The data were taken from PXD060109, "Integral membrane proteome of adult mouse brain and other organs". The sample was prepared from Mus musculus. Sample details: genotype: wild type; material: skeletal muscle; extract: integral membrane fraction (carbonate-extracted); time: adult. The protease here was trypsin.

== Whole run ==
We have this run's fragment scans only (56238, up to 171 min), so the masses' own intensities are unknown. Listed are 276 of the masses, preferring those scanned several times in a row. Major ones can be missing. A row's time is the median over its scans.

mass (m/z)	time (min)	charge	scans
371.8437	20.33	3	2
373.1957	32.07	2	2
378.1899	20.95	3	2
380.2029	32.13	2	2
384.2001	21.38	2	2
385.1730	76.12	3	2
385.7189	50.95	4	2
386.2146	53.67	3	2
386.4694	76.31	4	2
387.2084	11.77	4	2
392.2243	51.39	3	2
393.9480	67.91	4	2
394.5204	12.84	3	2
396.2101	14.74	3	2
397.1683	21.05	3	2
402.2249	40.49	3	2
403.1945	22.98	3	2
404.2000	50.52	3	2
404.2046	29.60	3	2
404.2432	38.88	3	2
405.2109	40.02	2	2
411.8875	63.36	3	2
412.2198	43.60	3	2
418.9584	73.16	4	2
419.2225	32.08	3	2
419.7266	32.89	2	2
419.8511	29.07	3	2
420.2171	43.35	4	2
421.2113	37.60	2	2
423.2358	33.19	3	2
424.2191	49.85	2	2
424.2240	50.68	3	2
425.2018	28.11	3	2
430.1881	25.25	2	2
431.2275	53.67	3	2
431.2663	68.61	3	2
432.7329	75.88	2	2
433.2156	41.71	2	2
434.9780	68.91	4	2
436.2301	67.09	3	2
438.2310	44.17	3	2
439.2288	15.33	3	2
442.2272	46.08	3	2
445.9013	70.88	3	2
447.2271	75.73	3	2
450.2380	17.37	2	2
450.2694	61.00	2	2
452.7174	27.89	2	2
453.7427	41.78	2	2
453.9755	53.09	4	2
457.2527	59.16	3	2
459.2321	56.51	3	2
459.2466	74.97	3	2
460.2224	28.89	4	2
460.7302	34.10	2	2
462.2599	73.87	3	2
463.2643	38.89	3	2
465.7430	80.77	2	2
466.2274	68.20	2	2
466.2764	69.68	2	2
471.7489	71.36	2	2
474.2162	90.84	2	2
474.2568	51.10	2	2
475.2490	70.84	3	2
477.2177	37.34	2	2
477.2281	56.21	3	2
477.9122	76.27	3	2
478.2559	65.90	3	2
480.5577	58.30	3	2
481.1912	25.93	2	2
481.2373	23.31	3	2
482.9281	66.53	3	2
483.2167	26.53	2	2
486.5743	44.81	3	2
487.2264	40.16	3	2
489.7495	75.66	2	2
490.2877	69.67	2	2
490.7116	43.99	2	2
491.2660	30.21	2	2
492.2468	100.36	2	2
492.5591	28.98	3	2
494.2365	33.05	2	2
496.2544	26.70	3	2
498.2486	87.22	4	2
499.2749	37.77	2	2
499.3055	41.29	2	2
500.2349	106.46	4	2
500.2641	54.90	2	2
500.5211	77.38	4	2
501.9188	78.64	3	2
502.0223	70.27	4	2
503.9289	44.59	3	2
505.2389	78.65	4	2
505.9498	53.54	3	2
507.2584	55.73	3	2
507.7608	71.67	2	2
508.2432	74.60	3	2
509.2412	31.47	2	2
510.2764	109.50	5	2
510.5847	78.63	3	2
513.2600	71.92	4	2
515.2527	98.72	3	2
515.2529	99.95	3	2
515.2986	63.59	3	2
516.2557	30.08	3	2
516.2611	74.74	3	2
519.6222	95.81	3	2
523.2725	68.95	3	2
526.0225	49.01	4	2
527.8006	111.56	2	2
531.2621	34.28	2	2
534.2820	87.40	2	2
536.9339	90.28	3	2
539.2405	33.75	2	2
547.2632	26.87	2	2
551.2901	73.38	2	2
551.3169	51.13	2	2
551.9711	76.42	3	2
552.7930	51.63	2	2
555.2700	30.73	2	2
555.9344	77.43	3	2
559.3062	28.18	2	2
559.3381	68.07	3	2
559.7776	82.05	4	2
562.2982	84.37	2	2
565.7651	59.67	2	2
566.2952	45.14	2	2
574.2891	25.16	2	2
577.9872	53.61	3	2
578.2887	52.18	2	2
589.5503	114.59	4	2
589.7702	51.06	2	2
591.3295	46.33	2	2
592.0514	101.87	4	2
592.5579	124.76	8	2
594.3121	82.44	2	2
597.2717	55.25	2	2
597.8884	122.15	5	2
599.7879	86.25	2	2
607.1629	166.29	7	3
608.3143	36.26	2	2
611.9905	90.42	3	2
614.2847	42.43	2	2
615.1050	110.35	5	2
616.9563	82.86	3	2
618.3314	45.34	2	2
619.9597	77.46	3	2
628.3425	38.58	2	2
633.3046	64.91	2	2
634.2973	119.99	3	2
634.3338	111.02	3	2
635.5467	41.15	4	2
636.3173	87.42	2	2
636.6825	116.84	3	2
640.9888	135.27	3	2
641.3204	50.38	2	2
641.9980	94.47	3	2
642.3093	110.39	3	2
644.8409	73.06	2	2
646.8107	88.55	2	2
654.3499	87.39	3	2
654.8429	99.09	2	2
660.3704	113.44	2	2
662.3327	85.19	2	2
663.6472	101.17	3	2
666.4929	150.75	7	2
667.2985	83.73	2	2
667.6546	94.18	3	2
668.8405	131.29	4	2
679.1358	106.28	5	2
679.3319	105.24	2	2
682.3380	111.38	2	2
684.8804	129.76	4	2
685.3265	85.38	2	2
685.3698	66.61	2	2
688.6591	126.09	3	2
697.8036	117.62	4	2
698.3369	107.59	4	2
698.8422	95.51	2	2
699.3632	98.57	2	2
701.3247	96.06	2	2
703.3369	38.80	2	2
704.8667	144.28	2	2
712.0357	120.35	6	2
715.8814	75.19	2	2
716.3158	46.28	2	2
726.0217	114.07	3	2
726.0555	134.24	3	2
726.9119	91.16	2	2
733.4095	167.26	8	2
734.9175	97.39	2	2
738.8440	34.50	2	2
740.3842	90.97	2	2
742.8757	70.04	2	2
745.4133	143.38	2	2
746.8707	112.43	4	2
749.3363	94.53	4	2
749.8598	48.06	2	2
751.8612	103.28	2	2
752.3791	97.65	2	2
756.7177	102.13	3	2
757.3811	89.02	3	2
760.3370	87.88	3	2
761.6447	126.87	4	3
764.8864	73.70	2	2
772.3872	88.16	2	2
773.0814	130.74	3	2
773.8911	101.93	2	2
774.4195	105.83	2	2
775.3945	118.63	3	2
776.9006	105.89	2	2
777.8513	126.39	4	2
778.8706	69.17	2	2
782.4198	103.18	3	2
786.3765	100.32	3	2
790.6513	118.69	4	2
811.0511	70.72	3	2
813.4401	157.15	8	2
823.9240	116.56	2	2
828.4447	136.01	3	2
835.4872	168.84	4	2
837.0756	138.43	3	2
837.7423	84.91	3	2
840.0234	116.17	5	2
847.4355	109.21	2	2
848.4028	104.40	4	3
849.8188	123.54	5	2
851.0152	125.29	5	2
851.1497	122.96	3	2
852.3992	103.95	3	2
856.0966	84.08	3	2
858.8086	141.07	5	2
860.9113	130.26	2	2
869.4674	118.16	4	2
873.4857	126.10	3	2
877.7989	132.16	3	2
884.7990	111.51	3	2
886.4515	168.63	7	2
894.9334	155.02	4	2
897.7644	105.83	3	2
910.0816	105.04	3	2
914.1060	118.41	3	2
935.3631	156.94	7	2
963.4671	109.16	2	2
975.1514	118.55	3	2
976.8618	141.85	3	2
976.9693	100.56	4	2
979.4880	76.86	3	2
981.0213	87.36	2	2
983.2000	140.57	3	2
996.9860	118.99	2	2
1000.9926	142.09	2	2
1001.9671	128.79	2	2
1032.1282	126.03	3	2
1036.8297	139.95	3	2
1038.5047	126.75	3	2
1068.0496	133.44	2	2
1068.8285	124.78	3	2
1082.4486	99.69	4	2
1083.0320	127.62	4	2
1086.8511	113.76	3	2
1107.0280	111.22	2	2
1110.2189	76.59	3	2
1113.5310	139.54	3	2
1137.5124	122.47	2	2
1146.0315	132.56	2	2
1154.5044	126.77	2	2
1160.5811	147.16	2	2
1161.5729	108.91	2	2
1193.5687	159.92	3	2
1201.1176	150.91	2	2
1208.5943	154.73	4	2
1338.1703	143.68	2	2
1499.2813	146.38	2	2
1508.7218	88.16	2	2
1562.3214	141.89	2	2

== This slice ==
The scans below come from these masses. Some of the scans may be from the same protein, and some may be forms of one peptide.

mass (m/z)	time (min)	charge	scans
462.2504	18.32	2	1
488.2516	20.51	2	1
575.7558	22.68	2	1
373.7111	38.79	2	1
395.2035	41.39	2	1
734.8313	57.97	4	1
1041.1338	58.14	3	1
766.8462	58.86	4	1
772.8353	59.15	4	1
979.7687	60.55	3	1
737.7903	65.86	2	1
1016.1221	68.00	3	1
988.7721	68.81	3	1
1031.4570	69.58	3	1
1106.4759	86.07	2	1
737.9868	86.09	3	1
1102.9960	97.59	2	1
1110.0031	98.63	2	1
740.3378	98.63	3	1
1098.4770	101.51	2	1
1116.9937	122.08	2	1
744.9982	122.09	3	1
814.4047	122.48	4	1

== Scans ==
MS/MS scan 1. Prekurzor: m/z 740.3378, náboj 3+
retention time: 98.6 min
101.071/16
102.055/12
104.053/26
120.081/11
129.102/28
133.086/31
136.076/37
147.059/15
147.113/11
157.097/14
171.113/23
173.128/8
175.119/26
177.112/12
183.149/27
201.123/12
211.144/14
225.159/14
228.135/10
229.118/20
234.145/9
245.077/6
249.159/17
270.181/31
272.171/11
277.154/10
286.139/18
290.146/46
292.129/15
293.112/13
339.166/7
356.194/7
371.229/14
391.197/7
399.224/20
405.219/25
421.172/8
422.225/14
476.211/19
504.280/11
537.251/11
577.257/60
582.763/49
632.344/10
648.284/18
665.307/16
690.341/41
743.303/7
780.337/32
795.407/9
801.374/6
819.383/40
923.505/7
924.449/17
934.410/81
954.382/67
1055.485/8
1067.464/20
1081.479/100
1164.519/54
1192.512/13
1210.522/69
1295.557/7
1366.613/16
Peptide matches:
1) LYQVQYEMPLC(+71.04)DQDSTSK: 90%
Protein: Synaptophysin-like protein 2 (Sypl2, O89104)
Assigned peaks: 147.113 -> y1, 234.145 -> y2, 422.225 -> y4, 537.251 -> y5, 665.307 -> y6, 780.337 -> y7, 954.382 -> y8, 1067.464 -> y9, 1164.519 -> y10, 582.763 -> y10++, 1295.557 -> y11, 648.284 -> y11++, 277.154 -> b2, 504.280 -> b4, 632.344 -> b5, 795.407 -> b6, 924.449 -> b7, 1055.485 -> b8, 129.102 -> y1-H2O, 249.159 -> a2, 356.194 -> int(QVQ), 391.197 -> int(YQV), 421.172 -> int(QYE), 743.303 -> int(PLC(+71.04)DQD), 101.071 -> Imm-Q, 102.055 -> Imm-E, 104.053 -> Imm-M, 136.076 -> Imm-Y

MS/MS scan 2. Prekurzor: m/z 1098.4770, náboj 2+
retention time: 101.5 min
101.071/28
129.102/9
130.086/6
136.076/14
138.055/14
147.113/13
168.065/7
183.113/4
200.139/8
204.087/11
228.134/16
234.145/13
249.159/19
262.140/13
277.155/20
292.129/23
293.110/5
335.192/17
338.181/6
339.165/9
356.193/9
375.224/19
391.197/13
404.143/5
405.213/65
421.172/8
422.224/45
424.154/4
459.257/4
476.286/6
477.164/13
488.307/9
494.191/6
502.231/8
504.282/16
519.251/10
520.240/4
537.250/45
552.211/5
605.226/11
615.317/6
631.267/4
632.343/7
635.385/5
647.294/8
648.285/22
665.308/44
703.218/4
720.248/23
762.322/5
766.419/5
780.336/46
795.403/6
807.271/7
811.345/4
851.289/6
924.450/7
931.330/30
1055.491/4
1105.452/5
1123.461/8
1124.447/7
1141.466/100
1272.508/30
Against scan 1, the neutral mass is about 23.05 Da lighter. Recurring here: scan 1's b7, b8, y1, y2, y4, y5, y6 and y7. Shifted by that mass: scan 1's y8 to 931.330, y10 to 1141.466, y11 to 1272.508.
Peptide matches:
1) LYQVQYEMPLC(+47.98)DQDSTSK: 90%
Protein: Synaptophysin-like protein 2 (Sypl2, O89104)
Assigned peaks: 147.113 -> y1, 234.145 -> y2, 335.192 -> y3, 422.224 -> y4, 537.250 -> y5, 665.308 -> y6, 780.336 -> y7, 931.330 -> y8, 1141.466 -> y10, 1272.508 -> y11, 277.155 -> b2, 405.213 -> b3, 504.282 -> b4, 632.343 -> b5, 795.403 -> b6, 924.450 -> b7, 1055.491 -> b8, 129.102 -> y1-H2O, 130.086 -> y1-NH3, 647.294 -> y6-H2O, 648.285 -> y6-NH3, 762.322 -> y7-H2O, 1123.461 -> y10-H2O, 1124.447 -> y10-NH3, 615.317 -> b5-NH3, 249.159 -> a2, 476.286 -> a4, 200.139 -> int(QV-CO), 228.134 -> int(QV), 292.129 -> int(YQ), 356.193 -> int(QVQ), 391.197 -> int(YQV), 421.172 -> int(QYE), 424.154 -> int(YEM), 477.164 -> int(PLC(+47.98)D), 520.240 -> int(VQYE), 552.211 -> int(QYEM), 605.226 -> int(PLC(+47.98)DQ), 720.248 -> int(PLC(+47.98)DQD), 101.071 -> Imm-Q, 136.076 -> Imm-Y

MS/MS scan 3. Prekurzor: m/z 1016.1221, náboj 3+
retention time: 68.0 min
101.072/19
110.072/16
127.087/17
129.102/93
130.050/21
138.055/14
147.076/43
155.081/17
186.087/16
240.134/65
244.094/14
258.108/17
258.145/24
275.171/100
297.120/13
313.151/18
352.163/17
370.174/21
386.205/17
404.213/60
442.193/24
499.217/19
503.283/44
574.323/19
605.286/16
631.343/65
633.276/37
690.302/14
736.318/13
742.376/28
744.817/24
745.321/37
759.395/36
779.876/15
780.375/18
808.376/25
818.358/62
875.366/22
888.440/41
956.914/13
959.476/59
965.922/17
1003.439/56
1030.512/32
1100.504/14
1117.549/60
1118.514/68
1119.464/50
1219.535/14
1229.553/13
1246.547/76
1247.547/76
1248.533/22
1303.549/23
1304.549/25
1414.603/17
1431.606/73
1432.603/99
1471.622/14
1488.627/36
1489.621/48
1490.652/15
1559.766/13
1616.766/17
Peptide matches:
1) E(-18.01)TPWHGQGQDQGQGPSQESAAEQGAVEKQ: 55%
2) ET(-18.01)PWHGQGQDQGQGPSQESAAEQGAVEKQ: 25%
Protein: Synaptophysin-like protein 2 (Sypl2, O89104)
Assigned peaks (first sequence): 147.076 -> y1, 275.171 -> y2, 404.213 -> y3, 503.283 -> y4, 574.323 -> y5, 631.343 -> y6, 759.395 -> y7, 888.440 -> y8, 959.476 -> y9, 1030.512 -> y10, 1117.549 -> y11, 779.876 -> y15++, 808.376 -> y16++, 633.276 -> b5, 690.302 -> b6, 818.358 -> b7, 875.366 -> b8, 1003.439 -> b9, 1303.549 -> b12, 1431.606 -> b13, 1488.627 -> b14, 744.817 -> b14++, 130.050 -> y1-NH3, 258.145 -> y2-NH3, 386.205 -> y3-H2O, 742.376 -> y7-NH3, 1100.504 -> y11-NH3, 1229.553 -> y12-NH3, 1414.603 -> b13-NH3, 1471.622 -> b14-NH3, 956.914 -> b18-NH3++, 605.286 -> a5, 127.087 -> int(GP-CO), 155.081 -> int(GP), 186.087 -> int(GQ), 244.094 -> int(QD), 258.108 -> int(QE), 313.151 -> int(PSQ), 370.174 -> int(QGPS), 442.193 -> int(PSQE), 101.072 -> Imm-Q, 110.072 -> Imm-H, 745.321 -> b14++ 13C, 780.375 -> y15++ 13C, 1304.549 -> b12 13C, 1432.603 -> b13 13C, 1489.621 -> b14 13C

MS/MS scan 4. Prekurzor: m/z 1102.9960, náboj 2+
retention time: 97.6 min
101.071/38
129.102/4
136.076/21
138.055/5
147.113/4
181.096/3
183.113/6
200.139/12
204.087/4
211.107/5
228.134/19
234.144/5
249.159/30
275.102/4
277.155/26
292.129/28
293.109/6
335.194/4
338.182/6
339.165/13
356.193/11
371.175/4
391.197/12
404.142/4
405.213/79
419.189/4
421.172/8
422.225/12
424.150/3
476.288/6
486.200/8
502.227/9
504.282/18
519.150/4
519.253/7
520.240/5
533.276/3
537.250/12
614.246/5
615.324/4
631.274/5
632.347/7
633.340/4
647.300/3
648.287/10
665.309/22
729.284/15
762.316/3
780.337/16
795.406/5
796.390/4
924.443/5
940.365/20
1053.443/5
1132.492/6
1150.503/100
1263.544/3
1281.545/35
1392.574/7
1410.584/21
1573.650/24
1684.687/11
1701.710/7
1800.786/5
Compared with scan 2, this peptide measures about 9.04 Da heavier. The peaks in common include that scan's b7, y1, y2, y3, y4, y5, y6 and y7. Moved by the same mass: scan 2's y8 to 940.365, y10 to 1150.503, y11 to 1281.545.
Peptide matches:
1) LYQVQYEMPLC(+57.02)DQDSTSK: 99%
Protein: Synaptophysin-like protein 2 (Sypl2, O89104)
Assigned peaks: 147.113 -> y1, 234.144 -> y2, 335.194 -> y3, 422.225 -> y4, 537.250 -> y5, 665.309 -> y6, 780.337 -> y7, 940.365 -> y8, 1053.443 -> y9, 1150.503 -> y10, 1281.545 -> y11, 1410.584 -> y12, 1573.650 -> y13, 1701.710 -> y14, 1800.786 -> y15, 277.155 -> b2, 405.213 -> b3, 504.282 -> b4, 795.406 -> b6, 924.443 -> b7, 129.102 -> y1-H2O, 647.300 -> y6-H2O, 648.287 -> y6-NH3, 1132.492 -> y10-H2O, 1263.544 -> y11-H2O, 1392.574 -> y12-H2O, 1684.687 -> y14-NH3, 249.159 -> a2, 476.288 -> a4, 200.139 -> int(QV-CO), 228.134 -> int(QV), 292.129 -> int(YQ), 356.193 -> int(QVQ), 371.175 -> int(PLC(+57.02)), 391.197 -> int(YQV), 421.172 -> int(QYE), 486.200 -> int(PLC(+57.02)D), 519.150 -> int(C(+57.02)DQD), 519.253 -> int(YQVQ), 520.240 -> int(VQYE), 729.284 -> int(PLC(+57.02)DQD), 101.071 -> Imm-Q, 136.076 -> Imm-Y

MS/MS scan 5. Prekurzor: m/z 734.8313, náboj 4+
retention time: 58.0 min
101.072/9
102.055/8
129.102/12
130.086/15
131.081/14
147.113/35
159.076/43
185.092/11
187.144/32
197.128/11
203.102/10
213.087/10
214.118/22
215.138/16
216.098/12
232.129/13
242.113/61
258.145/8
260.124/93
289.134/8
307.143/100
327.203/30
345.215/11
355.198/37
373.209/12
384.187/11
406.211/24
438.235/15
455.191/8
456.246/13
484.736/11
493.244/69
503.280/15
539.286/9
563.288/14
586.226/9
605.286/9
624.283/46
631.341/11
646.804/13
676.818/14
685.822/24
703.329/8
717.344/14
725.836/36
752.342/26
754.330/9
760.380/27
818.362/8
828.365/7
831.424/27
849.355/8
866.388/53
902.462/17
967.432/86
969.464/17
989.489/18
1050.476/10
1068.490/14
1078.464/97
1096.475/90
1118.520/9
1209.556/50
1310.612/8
Peptide matches:
1) ETPWHGQGQDQGQGPSQESAAEQGAVEK: 90%
Protein: Synaptophysin-like protein 2 (Sypl2, O89104)
Assigned peaks: 147.113 -> y1, 503.280 -> y5, 631.341 -> y6, 760.380 -> y7, 831.424 -> y8, 902.462 -> y9, 989.489 -> y10, 1118.520 -> y11, 129.102 -> y1-H2O, 130.086 -> y1-NH3, 258.145 -> y2-H2O, 828.365 -> y17-NH3++, 213.087 -> b2-H2O, 818.362 -> b7-H2O, 102.055 -> a1, 203.102 -> a2, 101.072 -> Imm-Q

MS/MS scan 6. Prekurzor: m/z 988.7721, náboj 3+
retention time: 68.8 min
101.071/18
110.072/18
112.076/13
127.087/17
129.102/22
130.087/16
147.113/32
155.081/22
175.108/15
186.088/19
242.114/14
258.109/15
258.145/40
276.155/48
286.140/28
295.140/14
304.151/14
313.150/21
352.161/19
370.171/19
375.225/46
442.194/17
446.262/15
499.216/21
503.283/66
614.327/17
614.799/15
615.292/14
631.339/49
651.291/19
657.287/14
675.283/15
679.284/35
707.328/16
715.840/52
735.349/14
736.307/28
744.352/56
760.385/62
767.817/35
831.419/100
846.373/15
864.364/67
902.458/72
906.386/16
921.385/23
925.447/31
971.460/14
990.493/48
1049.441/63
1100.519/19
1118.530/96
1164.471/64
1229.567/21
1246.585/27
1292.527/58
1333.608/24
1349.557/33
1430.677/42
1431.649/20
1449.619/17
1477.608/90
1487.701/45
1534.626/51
Compared with scan 5, the neutral mass is about 28.00 Da heavier. Shared peaks include that scan's y1, y5, y6, y7, y8, y9 and y11.
Peptide matches:
1) (+27.99)-ETPWHGQGQDQGQGPSQESAAEQGAVEK: 65%
2) ET(+27.99)PWHGQGQDQGQGPSQESAAEQGAVEK: 10%
Protein: Synaptophysin-like protein 2 (Sypl2, O89104), if the peptide is right
Assigned peaks (first sequence): 147.113 -> y1, 276.155 -> y2, 375.225 -> y3, 446.262 -> y4, 503.283 -> y5, 631.339 -> y6, 760.385 -> y7, 831.419 -> y8, 902.458 -> y9, 1118.530 -> y11, 1246.585 -> y12, 1333.608 -> y13, 1430.677 -> y14, 715.840 -> y14++, 1487.701 -> y15, 744.352 -> y15++, 679.284 -> b5, 736.307 -> b6, 864.364 -> b7, 921.385 -> b8, 1049.441 -> b9, 1164.471 -> b10, 1292.527 -> b11, 1349.557 -> b12, 675.283 -> b12++, 1477.608 -> b13, 1534.626 -> b14, 767.817 -> b14++, 129.102 -> y1-H2O, 130.087 -> y1-NH3, 258.145 -> y2-H2O, 1100.519 -> y11-H2O, 1229.567 -> y12-NH3, 614.799 -> y12-H2O++, 615.292 -> y12-NH3++, 707.328 -> y14-NH3++, 735.349 -> y15-H2O++, 651.291 -> a5, 1449.619 -> a13, 127.087 -> int(GP-CO), 155.081 -> int(GP), 186.088 -> int(GQ), 242.114 -> int(GPS), 258.109 -> int(QE), 295.140 -> int(PSQ-H2O), 313.150 -> int(PSQ), 370.171 -> int(QGPS), 442.194 -> int(PSQE), 101.071 -> Imm-Q, 110.072 -> Imm-H

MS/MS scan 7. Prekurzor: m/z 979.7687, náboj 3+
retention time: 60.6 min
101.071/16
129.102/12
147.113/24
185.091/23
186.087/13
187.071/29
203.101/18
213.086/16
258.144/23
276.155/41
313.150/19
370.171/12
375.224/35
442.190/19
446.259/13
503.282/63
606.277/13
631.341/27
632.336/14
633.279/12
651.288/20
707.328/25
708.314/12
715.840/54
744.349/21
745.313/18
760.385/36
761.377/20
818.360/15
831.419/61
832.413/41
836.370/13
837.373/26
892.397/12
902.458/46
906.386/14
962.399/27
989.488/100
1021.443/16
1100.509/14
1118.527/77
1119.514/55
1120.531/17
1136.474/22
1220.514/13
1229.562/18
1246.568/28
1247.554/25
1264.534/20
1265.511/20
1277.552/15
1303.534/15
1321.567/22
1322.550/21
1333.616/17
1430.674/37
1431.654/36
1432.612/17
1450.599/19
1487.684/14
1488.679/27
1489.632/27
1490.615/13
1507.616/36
Relative to scan 5, this peptide measures about 0.99 Da heavier. The peaks in common include that scan's y1, y5, y6, y7, y8, y9, y10 and y11.
Peptide matches:
1) ETPWHGQGQDQGQ(+0.98)GPSQESAAEQGAVEK: 60%
2) ETPWHGQGQDQ(+0.98)GQGPSQESAAEQGAVEK: 40%
Protein: Synaptophysin-like protein 2 (Sypl2, O89104)
Assigned peaks (first sequence): 147.113 -> y1, 276.155 -> y2, 375.224 -> y3, 446.259 -> y4, 503.282 -> y5, 631.341 -> y6, 760.385 -> y7, 831.419 -> y8, 902.458 -> y9, 989.488 -> y10, 1118.527 -> y11, 1333.616 -> y13, 1430.674 -> y14, 715.840 -> y14++, 1487.684 -> y15, 744.349 -> y15++, 837.373 -> y17++, 651.288 -> b5, 708.314 -> b6, 836.370 -> b7, 1021.443 -> b9, 1136.474 -> b10, 1264.534 -> b11, 1321.567 -> b12, 1450.599 -> b13, 1507.616 -> b14, 129.102 -> y1-H2O, 258.144 -> y2-H2O, 1100.509 -> y11-H2O, 1229.562 -> y12-NH3, 707.328 -> y14-NH3++, 892.397 -> y18-H2O++, 213.086 -> b2-H2O, 633.279 -> b5-H2O, 818.360 -> b7-H2O, 1303.534 -> b12-H2O, 745.313 -> b14-H2O++, 1322.550 -> b26-H2O++, 203.101 -> a2, 185.091 -> int(PS), 186.087 -> int(GQ), 187.071 -> int(GQ(+0.98)), 313.150 -> int(PSQ), 370.171 -> int(GPSQ), 442.190 -> int(PSQE), 606.277 -> int(PWHGQ), 101.071 -> Imm-Q

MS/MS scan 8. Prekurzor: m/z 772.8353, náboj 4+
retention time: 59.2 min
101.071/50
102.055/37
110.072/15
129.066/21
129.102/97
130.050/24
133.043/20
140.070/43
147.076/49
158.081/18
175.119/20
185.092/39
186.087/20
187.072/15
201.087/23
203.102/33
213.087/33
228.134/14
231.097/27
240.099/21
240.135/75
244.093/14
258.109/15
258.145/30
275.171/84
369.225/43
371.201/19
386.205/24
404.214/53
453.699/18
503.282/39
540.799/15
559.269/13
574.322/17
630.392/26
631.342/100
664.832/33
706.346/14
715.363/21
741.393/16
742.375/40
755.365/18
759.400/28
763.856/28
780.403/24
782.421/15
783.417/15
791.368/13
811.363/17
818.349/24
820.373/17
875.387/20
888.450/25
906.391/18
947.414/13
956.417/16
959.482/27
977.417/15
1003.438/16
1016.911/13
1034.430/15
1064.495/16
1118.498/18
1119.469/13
Peptide matches:
1) ETPWHGQGQDQGQGPSQESAAEQGAVEKQ with an aluminium ion in place of three protons (+23.958 Da); the site is not settled: 40%
Protein: Synaptophysin-like protein 2 (Sypl2, O89104), if the peptide is right
Assigned peaks: 147.076 -> y1, 275.171 -> y2, 404.214 -> y3, 503.282 -> y4, 574.322 -> y5, 631.342 -> y6, 759.400 -> y7, 888.450 -> y8, 959.482 -> y9, 231.097 -> b2, 129.066 -> y1-H2O, 130.050 -> y1-NH3, 258.145 -> y2-NH3, 386.205 -> y3-H2O, 741.393 -> y7-H2O, 742.375 -> y7-NH3, 371.201 -> y7-H2O++, 811.363 -> y16-H2O++, 213.087 -> b2-H2O, 875.387 -> b8-H2O, 1003.438 -> b9-H2O, 102.055 -> a1, 203.102 -> a2, 185.092 -> int(PS), 186.087 -> int(GQ), 201.087 -> int(AE), 228.134 -> int(GAV), 240.099 -> int(EQ-H2O), 244.093 -> int(QD), 258.109 -> int(EQ), 101.071 -> Imm-Q, 110.072 -> Imm-H

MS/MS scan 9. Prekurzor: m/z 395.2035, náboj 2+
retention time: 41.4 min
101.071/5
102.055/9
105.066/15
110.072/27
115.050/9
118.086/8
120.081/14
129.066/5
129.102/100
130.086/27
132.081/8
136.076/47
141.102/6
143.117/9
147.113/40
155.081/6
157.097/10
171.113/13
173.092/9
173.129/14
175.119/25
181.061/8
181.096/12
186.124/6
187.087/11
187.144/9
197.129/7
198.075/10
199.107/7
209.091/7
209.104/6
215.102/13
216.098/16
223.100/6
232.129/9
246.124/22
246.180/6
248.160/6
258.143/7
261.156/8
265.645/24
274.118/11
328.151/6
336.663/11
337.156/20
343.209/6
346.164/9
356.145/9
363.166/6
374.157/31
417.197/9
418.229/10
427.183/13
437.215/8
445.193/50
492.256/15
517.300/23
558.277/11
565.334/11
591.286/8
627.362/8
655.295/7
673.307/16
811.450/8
Peptide matches:
1) (+27.99)-HAHAINV: 60%
Protein: LIM domain-binding protein 3 (Ldb3, Q9JKS4), if the peptide is right
Assigned peaks: 118.086 -> y1, 232.129 -> y2, 374.157 -> b3, 445.193 -> b4, 223.100 -> b4++, 558.277 -> b5, 336.663 -> b6++, 215.102 -> y2-NH3, 356.145 -> b3-H2O, 427.183 -> b4-H2O, 655.295 -> b6-NH3, 328.151 -> b6-NH3++, 209.104 -> a2, 346.164 -> a3, 417.197 -> a4, 110.072 -> Imm-H

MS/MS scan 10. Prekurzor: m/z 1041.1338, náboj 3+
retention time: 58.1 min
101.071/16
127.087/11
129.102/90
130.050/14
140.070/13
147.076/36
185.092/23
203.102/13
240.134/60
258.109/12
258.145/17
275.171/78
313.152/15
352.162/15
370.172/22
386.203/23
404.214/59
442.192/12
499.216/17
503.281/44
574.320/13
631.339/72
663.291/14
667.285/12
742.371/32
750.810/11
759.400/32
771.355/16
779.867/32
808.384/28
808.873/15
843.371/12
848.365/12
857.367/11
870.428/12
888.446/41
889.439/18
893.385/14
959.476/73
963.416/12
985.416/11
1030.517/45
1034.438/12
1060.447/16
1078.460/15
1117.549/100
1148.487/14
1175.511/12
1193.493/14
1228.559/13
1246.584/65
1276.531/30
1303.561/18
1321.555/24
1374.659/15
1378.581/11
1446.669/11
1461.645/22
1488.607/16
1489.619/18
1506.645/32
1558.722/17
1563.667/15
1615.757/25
Peptide matches:
1) ETPWH(+57.02)GQGQDQGQGPSQESAAEQGAVEKQ: 40%
2) E(+57.02)TPWHGQGQDQGQGPSQESAAEQGAVEKQ: 25%
Protein: Synaptophysin-like protein 2 (Sypl2, O89104), if the peptide is right
Assigned peaks (first sequence): 147.076 -> y1, 275.171 -> y2, 404.214 -> y3, 503.281 -> y4, 574.320 -> y5, 631.339 -> y6, 759.400 -> y7, 888.446 -> y8, 959.476 -> y9, 1030.517 -> y10, 1117.549 -> y11, 1246.584 -> y12, 1374.659 -> y13, 1558.722 -> y15, 779.867 -> y15++, 1615.757 -> y16, 808.384 -> y16++, 893.385 -> b7, 1078.460 -> b9, 1193.493 -> b10, 1321.555 -> b11, 1378.581 -> b12, 1506.645 -> b13, 1563.667 -> b14, 130.050 -> y1-NH3, 258.145 -> y2-NH3, 386.203 -> y3-H2O, 742.371 -> y7-NH3, 870.428 -> y8-H2O, 1228.559 -> y12-H2O, 771.355 -> y15-NH3++, 1060.447 -> b9-H2O, 1303.561 -> b11-H2O, 1488.607 -> b13-H2O, 1489.619 -> b13-NH3, 203.102 -> a2, 185.092 -> int(PS), 258.109 -> int(QE), 313.152 -> int(PSQ), 370.172 -> int(QGPS), 442.192 -> int(PSQE), 101.071 -> Imm-Q

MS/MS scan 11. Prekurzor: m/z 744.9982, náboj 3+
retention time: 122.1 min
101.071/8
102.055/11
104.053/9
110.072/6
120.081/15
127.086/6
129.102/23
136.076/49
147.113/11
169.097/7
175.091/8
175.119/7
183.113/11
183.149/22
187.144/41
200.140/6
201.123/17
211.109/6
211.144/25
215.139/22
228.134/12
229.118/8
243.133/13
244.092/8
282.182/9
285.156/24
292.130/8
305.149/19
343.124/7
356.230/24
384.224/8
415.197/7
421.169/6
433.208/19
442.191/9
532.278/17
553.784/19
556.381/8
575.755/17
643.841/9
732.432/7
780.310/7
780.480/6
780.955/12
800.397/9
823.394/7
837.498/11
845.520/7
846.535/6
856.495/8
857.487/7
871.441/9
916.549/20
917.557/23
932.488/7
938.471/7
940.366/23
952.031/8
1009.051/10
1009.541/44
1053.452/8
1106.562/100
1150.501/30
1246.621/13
Peptide matches:
1) (+27.99)-LYQVQYEMPLC(+57.02)DQDSTSK: 35%
Protein: Synaptophysin-like protein 2 (Sypl2, O89104), if the peptide is right
Assigned peaks: 147.113 -> y1, 940.366 -> y8, 1053.452 -> y9, 1150.501 -> y10, 575.755 -> y10++, 305.149 -> b2, 433.208 -> b3, 532.278 -> b4, 823.394 -> b6, 129.102 -> y1-H2O, 415.197 -> b3-H2O, 421.169 -> int(QYE), 101.071 -> Imm-Q, 102.055 -> Imm-E, 104.053 -> Imm-M, 136.076 -> Imm-Y

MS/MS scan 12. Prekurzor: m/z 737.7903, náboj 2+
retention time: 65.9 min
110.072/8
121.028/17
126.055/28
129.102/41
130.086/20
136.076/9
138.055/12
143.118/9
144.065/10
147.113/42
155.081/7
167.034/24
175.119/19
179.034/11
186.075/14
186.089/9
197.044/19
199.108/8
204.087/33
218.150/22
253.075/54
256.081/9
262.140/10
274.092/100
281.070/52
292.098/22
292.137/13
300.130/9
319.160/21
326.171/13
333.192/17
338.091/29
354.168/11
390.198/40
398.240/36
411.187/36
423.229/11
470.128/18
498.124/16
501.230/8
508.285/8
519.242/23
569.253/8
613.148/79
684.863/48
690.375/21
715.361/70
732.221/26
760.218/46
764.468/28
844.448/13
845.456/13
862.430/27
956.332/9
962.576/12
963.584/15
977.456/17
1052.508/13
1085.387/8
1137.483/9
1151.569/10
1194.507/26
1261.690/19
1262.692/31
Peptide matches:
1) C(+39.99)HGC(+57.02)DFPVEAGDK: 75%
Protein: LIM domain-binding protein 3 (Ldb3, Q9JKS4), if the peptide is right
Assigned peaks: 147.113 -> y1, 262.140 -> y2, 319.160 -> y3, 390.198 -> y4, 519.242 -> y5, 715.361 -> y7, 862.430 -> y8, 977.456 -> y9, 1137.483 -> y10, 569.253 -> y10++, 1194.507 -> y11, 281.070 -> b2, 338.091 -> b3, 498.124 -> b4, 613.148 -> b5, 760.218 -> b6, 956.332 -> b8, 1085.387 -> b9, 129.102 -> y1-H2O, 130.086 -> y1-NH3, 501.230 -> y5-H2O, 253.075 -> a2, 470.128 -> a4, 732.221 -> a6, 326.171 -> int(PVE), 110.072 -> Imm-H

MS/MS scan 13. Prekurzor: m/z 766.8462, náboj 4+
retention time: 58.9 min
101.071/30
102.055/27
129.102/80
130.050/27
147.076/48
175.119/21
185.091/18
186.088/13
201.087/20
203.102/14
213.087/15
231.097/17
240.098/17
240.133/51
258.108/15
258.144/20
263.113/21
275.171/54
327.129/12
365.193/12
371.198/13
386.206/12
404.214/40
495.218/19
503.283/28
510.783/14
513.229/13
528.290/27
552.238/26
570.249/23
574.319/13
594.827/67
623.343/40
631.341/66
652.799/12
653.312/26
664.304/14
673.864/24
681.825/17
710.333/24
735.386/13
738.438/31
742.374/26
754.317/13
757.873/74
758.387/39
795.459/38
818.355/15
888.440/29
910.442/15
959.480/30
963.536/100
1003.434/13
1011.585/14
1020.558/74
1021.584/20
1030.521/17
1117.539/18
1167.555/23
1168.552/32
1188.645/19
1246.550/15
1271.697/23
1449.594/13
Against scan 5, the neutral mass is about 128.06 Da heavier. Shifted by that mass: that scan's y1 to 275.171 (y2 here), y5 to 631.341 (y6 here), y7 to 888.440 (y8 here), y8 to 959.480 (y9 here), y9 to 1030.521 (y10 here).
Peptide matches:
1) ETPWHGQGQDQGQGPSQESAAEQGAVEKQ: 90%
Protein: Synaptophysin-like protein 2 (Sypl2, O89104)
Assigned peaks: 147.076 -> y1, 275.171 -> y2, 404.214 -> y3, 503.283 -> y4, 574.319 -> y5, 631.341 -> y6, 888.440 -> y8, 959.480 -> y9, 1030.521 -> y10, 1117.539 -> y11, 231.097 -> b2, 130.050 -> y1-NH3, 258.144 -> y2-NH3, 386.206 -> y3-H2O, 742.374 -> y7-NH3, 371.198 -> y7-H2O++, 213.087 -> b2-H2O, 818.355 -> b7-H2O, 1003.434 -> b9-H2O, 102.055 -> a1, 203.102 -> a2, 101.071 -> Imm-Q
Likely co-fragmented peptide: GETGPAGPAGPIGPAGAR/2 at m/z 766.89, with 175.119 -> y1, 513.229 -> b6, 528.290 -> y6, 570.249 -> b7, 963.536 -> y11, 1020.558 -> y12, 1188.645 -> y14

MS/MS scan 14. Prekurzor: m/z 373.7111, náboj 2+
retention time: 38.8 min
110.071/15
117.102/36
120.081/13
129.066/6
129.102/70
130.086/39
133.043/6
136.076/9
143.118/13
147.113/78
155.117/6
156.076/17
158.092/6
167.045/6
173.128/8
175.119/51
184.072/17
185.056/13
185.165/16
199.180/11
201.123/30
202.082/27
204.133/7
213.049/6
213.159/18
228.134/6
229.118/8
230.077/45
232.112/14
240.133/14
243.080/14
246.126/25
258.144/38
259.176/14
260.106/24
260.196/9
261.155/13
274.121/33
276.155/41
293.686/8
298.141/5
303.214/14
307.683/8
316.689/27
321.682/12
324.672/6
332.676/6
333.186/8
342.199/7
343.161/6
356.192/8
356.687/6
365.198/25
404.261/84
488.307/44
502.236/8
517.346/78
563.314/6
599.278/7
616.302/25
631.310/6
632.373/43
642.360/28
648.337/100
Peptide matches:
1) GGDITRK: 98%
Protein: Translation factor Guf1, mitochondrial (Guf1, Q8C3X4)
Assigned peaks: 147.113 -> y1, 303.214 -> y2, 404.261 -> y3, 517.346 -> y4, 259.176 -> y4++, 632.373 -> y5, 316.689 -> y5++, 230.077 -> b3, 343.161 -> b4, 129.102 -> y1-H2O, 130.086 -> y1-NH3, 307.683 -> y5-H2O++, 202.082 -> a3, 365.198 -> p-NH3++

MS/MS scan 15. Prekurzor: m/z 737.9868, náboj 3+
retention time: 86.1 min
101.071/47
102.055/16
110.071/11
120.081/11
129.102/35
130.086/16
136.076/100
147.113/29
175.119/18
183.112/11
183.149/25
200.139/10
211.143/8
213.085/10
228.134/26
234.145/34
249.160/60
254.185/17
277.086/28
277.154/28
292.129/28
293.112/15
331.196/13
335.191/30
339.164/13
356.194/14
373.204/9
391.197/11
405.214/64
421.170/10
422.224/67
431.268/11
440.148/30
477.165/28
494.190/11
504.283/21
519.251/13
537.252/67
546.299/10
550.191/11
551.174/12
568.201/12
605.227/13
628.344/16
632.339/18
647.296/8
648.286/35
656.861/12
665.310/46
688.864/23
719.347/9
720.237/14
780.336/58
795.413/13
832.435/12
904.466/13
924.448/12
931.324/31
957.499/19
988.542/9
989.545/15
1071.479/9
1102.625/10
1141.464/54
Relative to scan 2, this peptide measures about 16.00 Da heavier. Shared peaks include scan 2's y2, y3, y4, y5, y6, y7, y8 and y10. Moved by the same mass: scan 2's b8 to 1071.479.
Peptide matches:
1) LYQVQYEM(+15.99)PLC(+47.98)DQDSTSK: 90%
Protein: Synaptophysin-like protein 2 (Sypl2, O89104)
Assigned peaks: 147.113 -> y1, 234.145 -> y2, 335.191 -> y3, 422.224 -> y4, 537.252 -> y5, 665.310 -> y6, 780.336 -> y7, 931.324 -> y8, 1141.464 -> y10, 277.154 -> b2, 405.214 -> b3, 504.283 -> b4, 632.339 -> b5, 924.448 -> b7, 1071.479 -> b8, 129.102 -> y1-H2O, 130.086 -> y1-NH3, 647.296 -> y6-H2O, 648.286 -> y6-NH3, 249.160 -> a2, 183.149 -> int(PL-CO), 200.139 -> int(QV-CO), 211.143 -> int(PL), 228.134 -> int(QV), 277.086 -> int(EM(+15.99)), 292.129 -> int(YQ), 293.112 -> int(YE), 356.194 -> int(QVQ), 391.197 -> int(YQV), 421.170 -> int(QYE), 440.148 -> int(YEM(+15.99)), 477.165 -> int(PLC(+47.98)D), 605.227 -> int(PLC(+47.98)DQ), 101.071 -> Imm-Q, 102.055 -> Imm-E, 136.076 -> Imm-Y

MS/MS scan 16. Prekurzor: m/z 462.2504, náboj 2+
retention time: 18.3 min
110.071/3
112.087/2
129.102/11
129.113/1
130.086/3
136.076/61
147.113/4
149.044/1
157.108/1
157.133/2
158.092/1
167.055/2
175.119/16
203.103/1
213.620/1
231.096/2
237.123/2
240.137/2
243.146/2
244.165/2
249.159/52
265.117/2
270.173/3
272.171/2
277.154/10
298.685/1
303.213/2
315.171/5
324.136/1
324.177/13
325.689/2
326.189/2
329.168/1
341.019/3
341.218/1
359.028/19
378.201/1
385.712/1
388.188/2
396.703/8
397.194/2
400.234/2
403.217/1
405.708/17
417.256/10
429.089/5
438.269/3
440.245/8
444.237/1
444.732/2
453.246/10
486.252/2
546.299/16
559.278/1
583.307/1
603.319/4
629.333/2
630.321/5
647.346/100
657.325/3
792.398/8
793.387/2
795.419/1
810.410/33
Peptide matches:
1) LYTENKR: 99%
Protein: Synaptophysin-like protein 2 (Sypl2, O89104)
Assigned peaks: 175.119 -> y1, 303.213 -> y2, 417.256 -> y3, 546.299 -> y4, 647.346 -> y5, 324.177 -> y5++, 810.410 -> y6, 405.708 -> y6++, 277.154 -> b2, 378.201 -> b3, 157.108 -> y1-H2O, 158.092 -> y1-NH3, 629.333 -> y5-H2O, 630.321 -> y5-NH3, 315.171 -> y5-H2O++, 792.398 -> y6-H2O, 793.387 -> y6-NH3, 396.703 -> y6-H2O++, 397.194 -> y6-NH3++, 249.159 -> a2, 453.246 -> p-H2O++, 203.103 -> int(TE-CO), 231.096 -> int(TE), 237.123 -> int(YT-CO), 243.146 -> int(NK), 265.117 -> int(YT), 112.087 -> Imm-R-NH3, 129.113 -> Imm-R, 136.076 -> Imm-Y

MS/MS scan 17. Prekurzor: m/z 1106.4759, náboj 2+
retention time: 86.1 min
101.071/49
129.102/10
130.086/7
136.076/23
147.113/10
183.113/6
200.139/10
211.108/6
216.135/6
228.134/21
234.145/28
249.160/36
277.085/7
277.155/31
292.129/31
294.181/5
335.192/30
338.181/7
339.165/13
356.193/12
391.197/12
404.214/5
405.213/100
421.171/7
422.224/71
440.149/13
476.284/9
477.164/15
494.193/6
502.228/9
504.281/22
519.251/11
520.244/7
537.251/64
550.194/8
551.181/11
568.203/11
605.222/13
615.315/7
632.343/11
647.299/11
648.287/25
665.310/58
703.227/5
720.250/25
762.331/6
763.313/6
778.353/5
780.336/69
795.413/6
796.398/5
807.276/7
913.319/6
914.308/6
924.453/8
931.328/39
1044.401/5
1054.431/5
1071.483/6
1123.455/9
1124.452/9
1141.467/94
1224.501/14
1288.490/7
The same neutral mass as scan 15, in a different charge state and at about the same time. The peaks in common include that scan's y2, y3, y4, y5, y6, y7, y8 and y10.
Peptide matches:
1) LYQVQYEM(+15.99)PLC(+47.98)DQDSTSK: 90%
Protein: Synaptophysin-like protein 2 (Sypl2, O89104)
Assigned peaks: 147.113 -> y1, 234.145 -> y2, 335.192 -> y3, 422.224 -> y4, 537.251 -> y5, 665.310 -> y6, 780.336 -> y7, 931.328 -> y8, 1141.467 -> y10, 277.155 -> b2, 405.213 -> b3, 504.281 -> b4, 632.343 -> b5, 924.453 -> b7, 1071.483 -> b8, 129.102 -> y1-H2O, 130.086 -> y1-NH3, 216.135 -> y2-H2O, 404.214 -> y4-H2O, 647.299 -> y6-H2O, 648.287 -> y6-NH3, 762.331 -> y7-H2O, 763.313 -> y7-NH3, 913.319 -> y8-H2O, 914.308 -> y8-NH3, 1123.455 -> y10-H2O, 1224.501 -> y11-CH4SO, 615.315 -> b5-NH3, 249.160 -> a2, 476.284 -> a4, 200.139 -> int(QV-CO), 228.134 -> int(QV), 277.085 -> int(EM(+15.99)), 292.129 -> int(YQ), 356.193 -> int(QVQ), 391.197 -> int(YQV), 421.171 -> int(QYE), 440.149 -> int(YEM(+15.99)), 477.164 -> int(PLC(+47.98)D), 520.244 -> int(VQYE), 568.203 -> int(QYEM(+15.99)), 605.222 -> int(PLC(+47.98)DQ), 720.250 -> int(PLC(+47.98)DQD), 101.071 -> Imm-Q, 136.076 -> Imm-Y, 1124.452 -> y10-H2O 13C

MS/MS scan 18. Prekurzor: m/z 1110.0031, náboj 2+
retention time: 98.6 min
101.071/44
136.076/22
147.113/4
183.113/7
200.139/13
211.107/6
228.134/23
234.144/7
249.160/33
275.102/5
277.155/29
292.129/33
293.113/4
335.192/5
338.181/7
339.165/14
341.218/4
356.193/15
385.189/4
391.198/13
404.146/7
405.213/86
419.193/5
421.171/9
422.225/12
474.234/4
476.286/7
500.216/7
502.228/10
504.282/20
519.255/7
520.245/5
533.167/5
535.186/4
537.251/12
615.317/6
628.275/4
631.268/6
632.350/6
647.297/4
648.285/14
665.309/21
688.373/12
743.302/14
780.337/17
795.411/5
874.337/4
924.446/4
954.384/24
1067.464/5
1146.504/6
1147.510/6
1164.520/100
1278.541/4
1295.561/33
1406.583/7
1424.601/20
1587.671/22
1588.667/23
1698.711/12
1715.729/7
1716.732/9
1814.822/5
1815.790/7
The same neutral mass as scan 1, at another charge and at about the same time. The peaks in common include scan 1's y5, y6, y7, y8, y9, y10, y11 and y11++.
Peptide matches:
1) LYQVQYEMPLC(+71.04)DQDSTSK: 90%
Protein: Synaptophysin-like protein 2 (Sypl2, O89104)
Assigned peaks: 147.113 -> y1, 234.144 -> y2, 335.192 -> y3, 422.225 -> y4, 537.251 -> y5, 665.309 -> y6, 780.337 -> y7, 954.384 -> y8, 1067.464 -> y9, 1164.520 -> y10, 1295.561 -> y11, 648.285 -> y11++, 1424.601 -> y12, 1587.671 -> y13, 1715.729 -> y14, 277.155 -> b2, 405.213 -> b3, 504.282 -> b4, 795.411 -> b6, 924.446 -> b7, 647.297 -> y6-H2O, 1146.504 -> y10-H2O, 1278.541 -> y11-NH3, 1406.583 -> y12-H2O, 1698.711 -> y14-NH3, 615.317 -> b5-NH3, 249.160 -> a2, 476.286 -> a4, 200.139 -> int(QV-CO), 228.134 -> int(QV), 275.102 -> int(YE-H2O), 292.129 -> int(YQ), 293.113 -> int(YE), 356.193 -> int(QVQ), 385.189 -> int(PLC(+71.04)), 391.198 -> int(YQV), 421.171 -> int(QYE), 500.216 -> int(PLC(+71.04)D), 519.255 -> int(YQVQ), 533.167 -> int(C(+71.04)DQD), 628.275 -> int(PLC(+71.04)DQ), 743.302 -> int(PLC(+71.04)DQD), 101.071 -> Imm-Q, 136.076 -> Imm-Y, 1147.510 -> y10-H2O 13C, 1588.667 -> y13 13C, 1716.732 -> y14 13C

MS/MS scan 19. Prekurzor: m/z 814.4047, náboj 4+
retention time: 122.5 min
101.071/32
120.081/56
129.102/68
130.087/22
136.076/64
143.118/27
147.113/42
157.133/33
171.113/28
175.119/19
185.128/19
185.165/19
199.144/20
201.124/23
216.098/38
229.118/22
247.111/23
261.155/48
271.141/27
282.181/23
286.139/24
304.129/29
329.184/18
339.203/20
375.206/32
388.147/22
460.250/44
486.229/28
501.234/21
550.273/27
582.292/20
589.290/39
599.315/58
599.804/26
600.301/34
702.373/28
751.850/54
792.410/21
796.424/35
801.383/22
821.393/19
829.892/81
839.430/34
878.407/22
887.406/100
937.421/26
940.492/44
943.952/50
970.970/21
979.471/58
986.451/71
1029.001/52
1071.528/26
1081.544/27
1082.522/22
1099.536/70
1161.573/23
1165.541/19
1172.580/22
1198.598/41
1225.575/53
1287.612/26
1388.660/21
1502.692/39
Peptide matches:
1) AAQSQLSQGDLVVAIDGVNTDTMTHLEAQNK: 99%
Protein: LIM domain-binding protein 3 (Ldb3, Q9JKS4)
Assigned peaks: 147.113 -> y1, 261.155 -> y2, 460.250 -> y4, 589.290 -> y5, 702.373 -> y6, 839.430 -> y7, 940.492 -> y8, 1071.528 -> y9, 1172.580 -> y10, 1287.612 -> y11, 1388.660 -> y12, 1502.692 -> y13, 751.850 -> y13++, 801.383 -> y14++, 829.892 -> y15++, 887.406 -> y16++, 943.952 -> y17++, 979.471 -> y18++, 1029.001 -> y19++, 271.141 -> b3, 486.229 -> b5, 599.315 -> b6, 986.451 -> b10, 1099.536 -> b11, 1198.598 -> b12, 129.102 -> y1-H2O, 130.087 -> y1-NH3, 821.393 -> y15-NH3++, 878.407 -> y16-H2O++, 970.970 -> y18-NH3++, 582.292 -> b6-NH3, 1081.544 -> b11-H2O, 1082.522 -> b11-NH3, 143.118 -> int(VA-CO), 157.133 -> int(AI-CO), 171.113 -> int(VA), 185.128 -> int(AI), 199.144 -> int(VV), 201.124 -> int(LS), 216.098 -> int(QS), 229.118 -> int(DL), 286.139 -> int(GDL), 329.184 -> int(SQL), 388.147 -> int(SQGD), 101.071 -> Imm-Q

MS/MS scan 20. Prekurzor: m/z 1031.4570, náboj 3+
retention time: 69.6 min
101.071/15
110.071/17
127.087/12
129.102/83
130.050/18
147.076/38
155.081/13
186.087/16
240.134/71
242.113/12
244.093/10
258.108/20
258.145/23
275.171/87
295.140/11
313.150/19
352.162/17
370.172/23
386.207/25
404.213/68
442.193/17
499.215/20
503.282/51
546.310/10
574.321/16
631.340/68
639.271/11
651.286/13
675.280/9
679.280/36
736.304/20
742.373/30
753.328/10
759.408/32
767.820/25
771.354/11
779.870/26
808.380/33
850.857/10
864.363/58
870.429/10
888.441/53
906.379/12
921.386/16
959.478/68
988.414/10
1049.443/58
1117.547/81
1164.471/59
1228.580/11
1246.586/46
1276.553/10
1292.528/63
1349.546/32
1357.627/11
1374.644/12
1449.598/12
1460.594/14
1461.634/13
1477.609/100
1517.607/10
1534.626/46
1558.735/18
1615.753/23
Compared with scan 13, this peptide measures about 27.99 Da heavier. Recurring here: that scan's y2, y3, y4, y5, y6, y8, y9 and y11.
Peptide matches:
1) (+27.99)-ETPWHGQGQDQGQGPSQESAAEQGAVEKQ: 75%
2) ET(+27.99)PWHGQGQDQGQGPSQESAAEQGAVEKQ: 10%
Protein: Synaptophysin-like protein 2 (Sypl2, O89104)
Assigned peaks (first sequence): 147.076 -> y1, 275.171 -> y2, 404.213 -> y3, 503.282 -> y4, 574.321 -> y5, 631.340 -> y6, 888.441 -> y8, 959.478 -> y9, 1117.547 -> y11, 1246.586 -> y12, 1374.644 -> y13, 1558.735 -> y15, 779.870 -> y15++, 1615.753 -> y16, 808.380 -> y16++, 679.280 -> b5, 736.304 -> b6, 864.363 -> b7, 921.386 -> b8, 1049.443 -> b9, 1164.471 -> b10, 1292.528 -> b11, 1349.546 -> b12, 675.280 -> b12++, 1477.609 -> b13, 1534.626 -> b14, 767.820 -> b14++, 988.414 -> b18++, 258.145 -> y2-NH3, 386.207 -> y3-H2O, 742.373 -> y7-NH3, 870.429 -> y8-H2O, 1228.580 -> y12-H2O, 1357.627 -> y13-NH3, 771.354 -> y15-NH3++, 1460.594 -> b13-NH3, 1517.607 -> b14-NH3, 850.857 -> b16-H2O++, 130.050 -> a1, 651.286 -> a5, 127.087 -> int(GP-CO), 155.081 -> int(GP), 186.087 -> int(GQ), 242.113 -> int(GPS), 244.093 -> int(QD), 258.108 -> int(QE), 295.140 -> int(PSQ-H2O), 313.150 -> int(PSQ), 370.172 -> int(QGPS), 442.193 -> int(PSQE), 101.071 -> Imm-Q, 110.071 -> Imm-H

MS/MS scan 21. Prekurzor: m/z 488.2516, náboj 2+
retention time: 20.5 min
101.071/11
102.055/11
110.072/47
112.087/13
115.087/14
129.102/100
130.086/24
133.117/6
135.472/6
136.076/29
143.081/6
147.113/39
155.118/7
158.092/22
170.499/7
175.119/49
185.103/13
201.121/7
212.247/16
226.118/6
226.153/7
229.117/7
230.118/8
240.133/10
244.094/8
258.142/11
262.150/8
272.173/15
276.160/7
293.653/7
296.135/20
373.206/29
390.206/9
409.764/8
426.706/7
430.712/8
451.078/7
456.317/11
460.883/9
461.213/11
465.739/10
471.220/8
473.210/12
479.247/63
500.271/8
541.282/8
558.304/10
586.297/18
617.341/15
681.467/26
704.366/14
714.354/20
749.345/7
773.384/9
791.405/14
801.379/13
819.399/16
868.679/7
Peptide matches:
1) (+27.99)-RSSNLQSR: 85%
Protein: LIM domain-binding protein 3 (Ldb3, Q9JKS4)
Assigned peaks: 175.119 -> y1, 262.150 -> y2, 390.206 -> y3, 617.341 -> y5, 704.366 -> y6, 791.405 -> y7, 185.103 -> b1, 473.210 -> b4, 586.297 -> b5, 293.653 -> b5++, 714.354 -> b6, 801.379 -> b7, 158.092 -> y1-NH3, 773.384 -> y7-H2O, 558.304 -> a5, 479.247 -> p-H2O++, 101.071 -> Imm-Q, 112.087 -> Imm-R-NH3

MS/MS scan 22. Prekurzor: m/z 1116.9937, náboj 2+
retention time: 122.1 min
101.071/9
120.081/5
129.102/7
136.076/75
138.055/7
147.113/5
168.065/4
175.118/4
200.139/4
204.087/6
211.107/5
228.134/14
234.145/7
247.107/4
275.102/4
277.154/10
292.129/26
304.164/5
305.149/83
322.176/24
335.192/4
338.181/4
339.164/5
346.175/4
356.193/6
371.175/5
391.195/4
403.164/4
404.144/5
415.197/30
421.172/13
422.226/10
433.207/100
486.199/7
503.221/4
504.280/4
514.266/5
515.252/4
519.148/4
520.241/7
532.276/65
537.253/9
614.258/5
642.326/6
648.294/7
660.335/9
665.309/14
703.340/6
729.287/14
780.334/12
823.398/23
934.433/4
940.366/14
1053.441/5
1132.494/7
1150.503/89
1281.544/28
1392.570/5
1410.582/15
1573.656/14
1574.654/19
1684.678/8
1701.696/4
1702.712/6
Against scan 4, the neutral mass is about 28.00 Da heavier. Shared peaks include that scan's y7, y8, y9, y10, y11, y12, y13 and y14. Moved by the same mass: that scan's b2 to 305.149, b3 to 433.207, b4 to 532.276, b6 to 823.398.
Peptide matches:
1) (+27.99)-LYQVQYEMPLC(+57.02)DQDSTSK: 65%
Protein: Synaptophysin-like protein 2 (Sypl2, O89104), if the peptide is right
Assigned peaks: 147.113 -> y1, 234.145 -> y2, 335.192 -> y3, 422.226 -> y4, 537.253 -> y5, 665.309 -> y6, 780.334 -> y7, 940.366 -> y8, 1053.441 -> y9, 1150.503 -> y10, 1281.544 -> y11, 1410.582 -> y12, 1573.656 -> y13, 1701.696 -> y14, 305.149 -> b2, 433.207 -> b3, 532.276 -> b4, 660.335 -> b5, 823.398 -> b6, 129.102 -> y1-H2O, 1132.494 -> y10-H2O, 1392.570 -> y12-H2O, 1684.678 -> y14-NH3, 415.197 -> b3-H2O, 514.266 -> b4-H2O, 515.252 -> b4-NH3, 642.326 -> b5-H2O, 934.433 -> b7-H2O, 277.154 -> a2, 504.280 -> a4, 200.139 -> int(QV-CO), 228.134 -> int(QV), 292.129 -> int(YQ), 356.193 -> int(QVQ), 371.175 -> int(PLC(+57.02)), 391.195 -> int(YQV), 421.172 -> int(QYE), 486.199 -> int(PLC(+57.02)D), 519.148 -> int(C(+57.02)DQD), 520.241 -> int(VQYE), 614.258 -> int(PLC(+57.02)DQ), 729.287 -> int(PLC(+57.02)DQD), 101.071 -> Imm-Q, 136.076 -> Imm-Y, 1574.654 -> y13 13C, 1702.712 -> y14 13C

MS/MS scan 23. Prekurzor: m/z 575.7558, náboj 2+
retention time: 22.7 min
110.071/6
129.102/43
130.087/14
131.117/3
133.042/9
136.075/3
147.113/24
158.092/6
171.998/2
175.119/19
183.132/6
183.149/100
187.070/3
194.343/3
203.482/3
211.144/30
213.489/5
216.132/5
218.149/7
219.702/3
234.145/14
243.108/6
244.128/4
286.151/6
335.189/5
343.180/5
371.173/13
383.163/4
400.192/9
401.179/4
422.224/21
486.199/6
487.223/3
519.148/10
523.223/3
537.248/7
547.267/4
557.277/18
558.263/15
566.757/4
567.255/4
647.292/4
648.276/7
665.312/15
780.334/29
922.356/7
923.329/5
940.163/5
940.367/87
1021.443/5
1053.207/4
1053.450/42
Compared with scan 4, this peptide measures about 1054.48 Da lighter. Recurring here: that scan's y2, y3, y4, y5, y6, y7, y8 and y9.
Peptide matches:
1) PLC(+57.02)DQDSTSK: 99%
Protein: Synaptophysin-like protein 2 (Sypl2, O89104)
Assigned peaks: 147.113 -> y1, 234.145 -> y2, 335.189 -> y3, 422.224 -> y4, 537.248 -> y5, 665.312 -> y6, 780.334 -> y7, 940.367 -> y8, 1053.450 -> y9, 211.144 -> b2, 371.173 -> b3, 486.199 -> b4, 129.102 -> y1-H2O, 130.087 -> y1-NH3, 216.132 -> y2-H2O, 647.292 -> y6-H2O, 648.276 -> y6-NH3, 922.356 -> y8-H2O, 183.149 -> a2, 343.180 -> a3, 566.757 -> p-H2O++, 519.148 -> int(C(+57.02)DQD), 133.042 -> Imm-C(cam), 567.255 -> p-H2O++ 13C

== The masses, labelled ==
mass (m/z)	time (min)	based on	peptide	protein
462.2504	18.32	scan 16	LYTENKR	Sypl2
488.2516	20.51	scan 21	(+27.99)-RSSNLQSR	Ldb3
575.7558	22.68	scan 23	PLC(+57.02)DQDSTSK	Sypl2
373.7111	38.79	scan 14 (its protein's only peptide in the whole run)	GGDITRK	Guf1 (rests on one peptide)
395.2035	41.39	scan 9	(+27.99)-HAHAINV (uncertain)	Ldb3, if the peptide is right
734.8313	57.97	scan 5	ETPWHGQGQDQGQGPSQESAAEQGAVEK	Sypl2
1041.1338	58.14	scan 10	ETPWH(+57.02)GQGQDQGQGPSQESAAEQGAVEKQ (only a guess)	Sypl2, if the peptide is right
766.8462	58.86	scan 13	ETPWHGQGQDQGQGPSQESAAEQGAVEKQ	Sypl2
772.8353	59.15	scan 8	ETPWHGQGQDQGQGPSQESAAEQGAVEKQ + an aluminium ion in place of three protons (+23.958 Da) (site open) (only a guess)	Sypl2, if the peptide is right
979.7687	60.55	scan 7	ETPWHGQGQDQGQ(+0.98)GPSQESAAEQGAVEK (site uncertain)	Sypl2
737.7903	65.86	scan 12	C(+39.99)HGC(+57.02)DFPVEAGDK (uncertain)	Ldb3, if the peptide is right
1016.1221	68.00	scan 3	E(-18.01)TPWHGQGQDQGQGPSQESAAEQGAVEKQ (site uncertain)	Sypl2
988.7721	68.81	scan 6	(+27.99)-ETPWHGQGQDQGQGPSQESAAEQGAVEK (uncertain)	Sypl2, if the peptide is right
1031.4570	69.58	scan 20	(+27.99)-ETPWHGQGQDQGQGPSQESAAEQGAVEKQ (site uncertain)	Sypl2
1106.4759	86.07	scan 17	LYQVQYEM(+15.99)PLC(+47.98)DQDSTSK	Sypl2
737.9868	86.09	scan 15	LYQVQYEM(+15.99)PLC(+47.98)DQDSTSK	Sypl2
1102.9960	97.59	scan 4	LYQVQYEMPLC(+57.02)DQDSTSK	Sypl2
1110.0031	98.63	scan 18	LYQVQYEMPLC(+71.04)DQDSTSK	Sypl2
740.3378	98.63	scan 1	LYQVQYEMPLC(+71.04)DQDSTSK	Sypl2
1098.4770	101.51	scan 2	LYQVQYEMPLC(+47.98)DQDSTSK	Sypl2
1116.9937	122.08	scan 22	(+27.99)-LYQVQYEMPLC(+57.02)DQDSTSK (uncertain)	Sypl2, if the peptide is right
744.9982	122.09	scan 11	(+27.99)-LYQVQYEMPLC(+57.02)DQDSTSK (only a guess)	Sypl2, if the peptide is right
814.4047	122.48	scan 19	AAQSQLSQGDLVVAIDGVNTDTMTHLEAQNK	Ldb3

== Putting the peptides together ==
- Scans 1, 2, 3, 4, 5, 7, 13, 15, 16, 17, 18, 20 and 23: 5 peptides of Synaptophysin-like protein 2 (Sypl2, O89104). These scans cover residues 86-103, 142-148 and 236-264 of its 264 residues. Scans 6, 8, 10, 11 and 22 may belong here too.
- Scans 19 and 21: 2 peptides of LIM domain-binding protein 3 (Ldb3, Q9JKS4). These scans cover residues 38-68 and 263-270 of its 723 residues. Scans 9 and 12 may belong here too.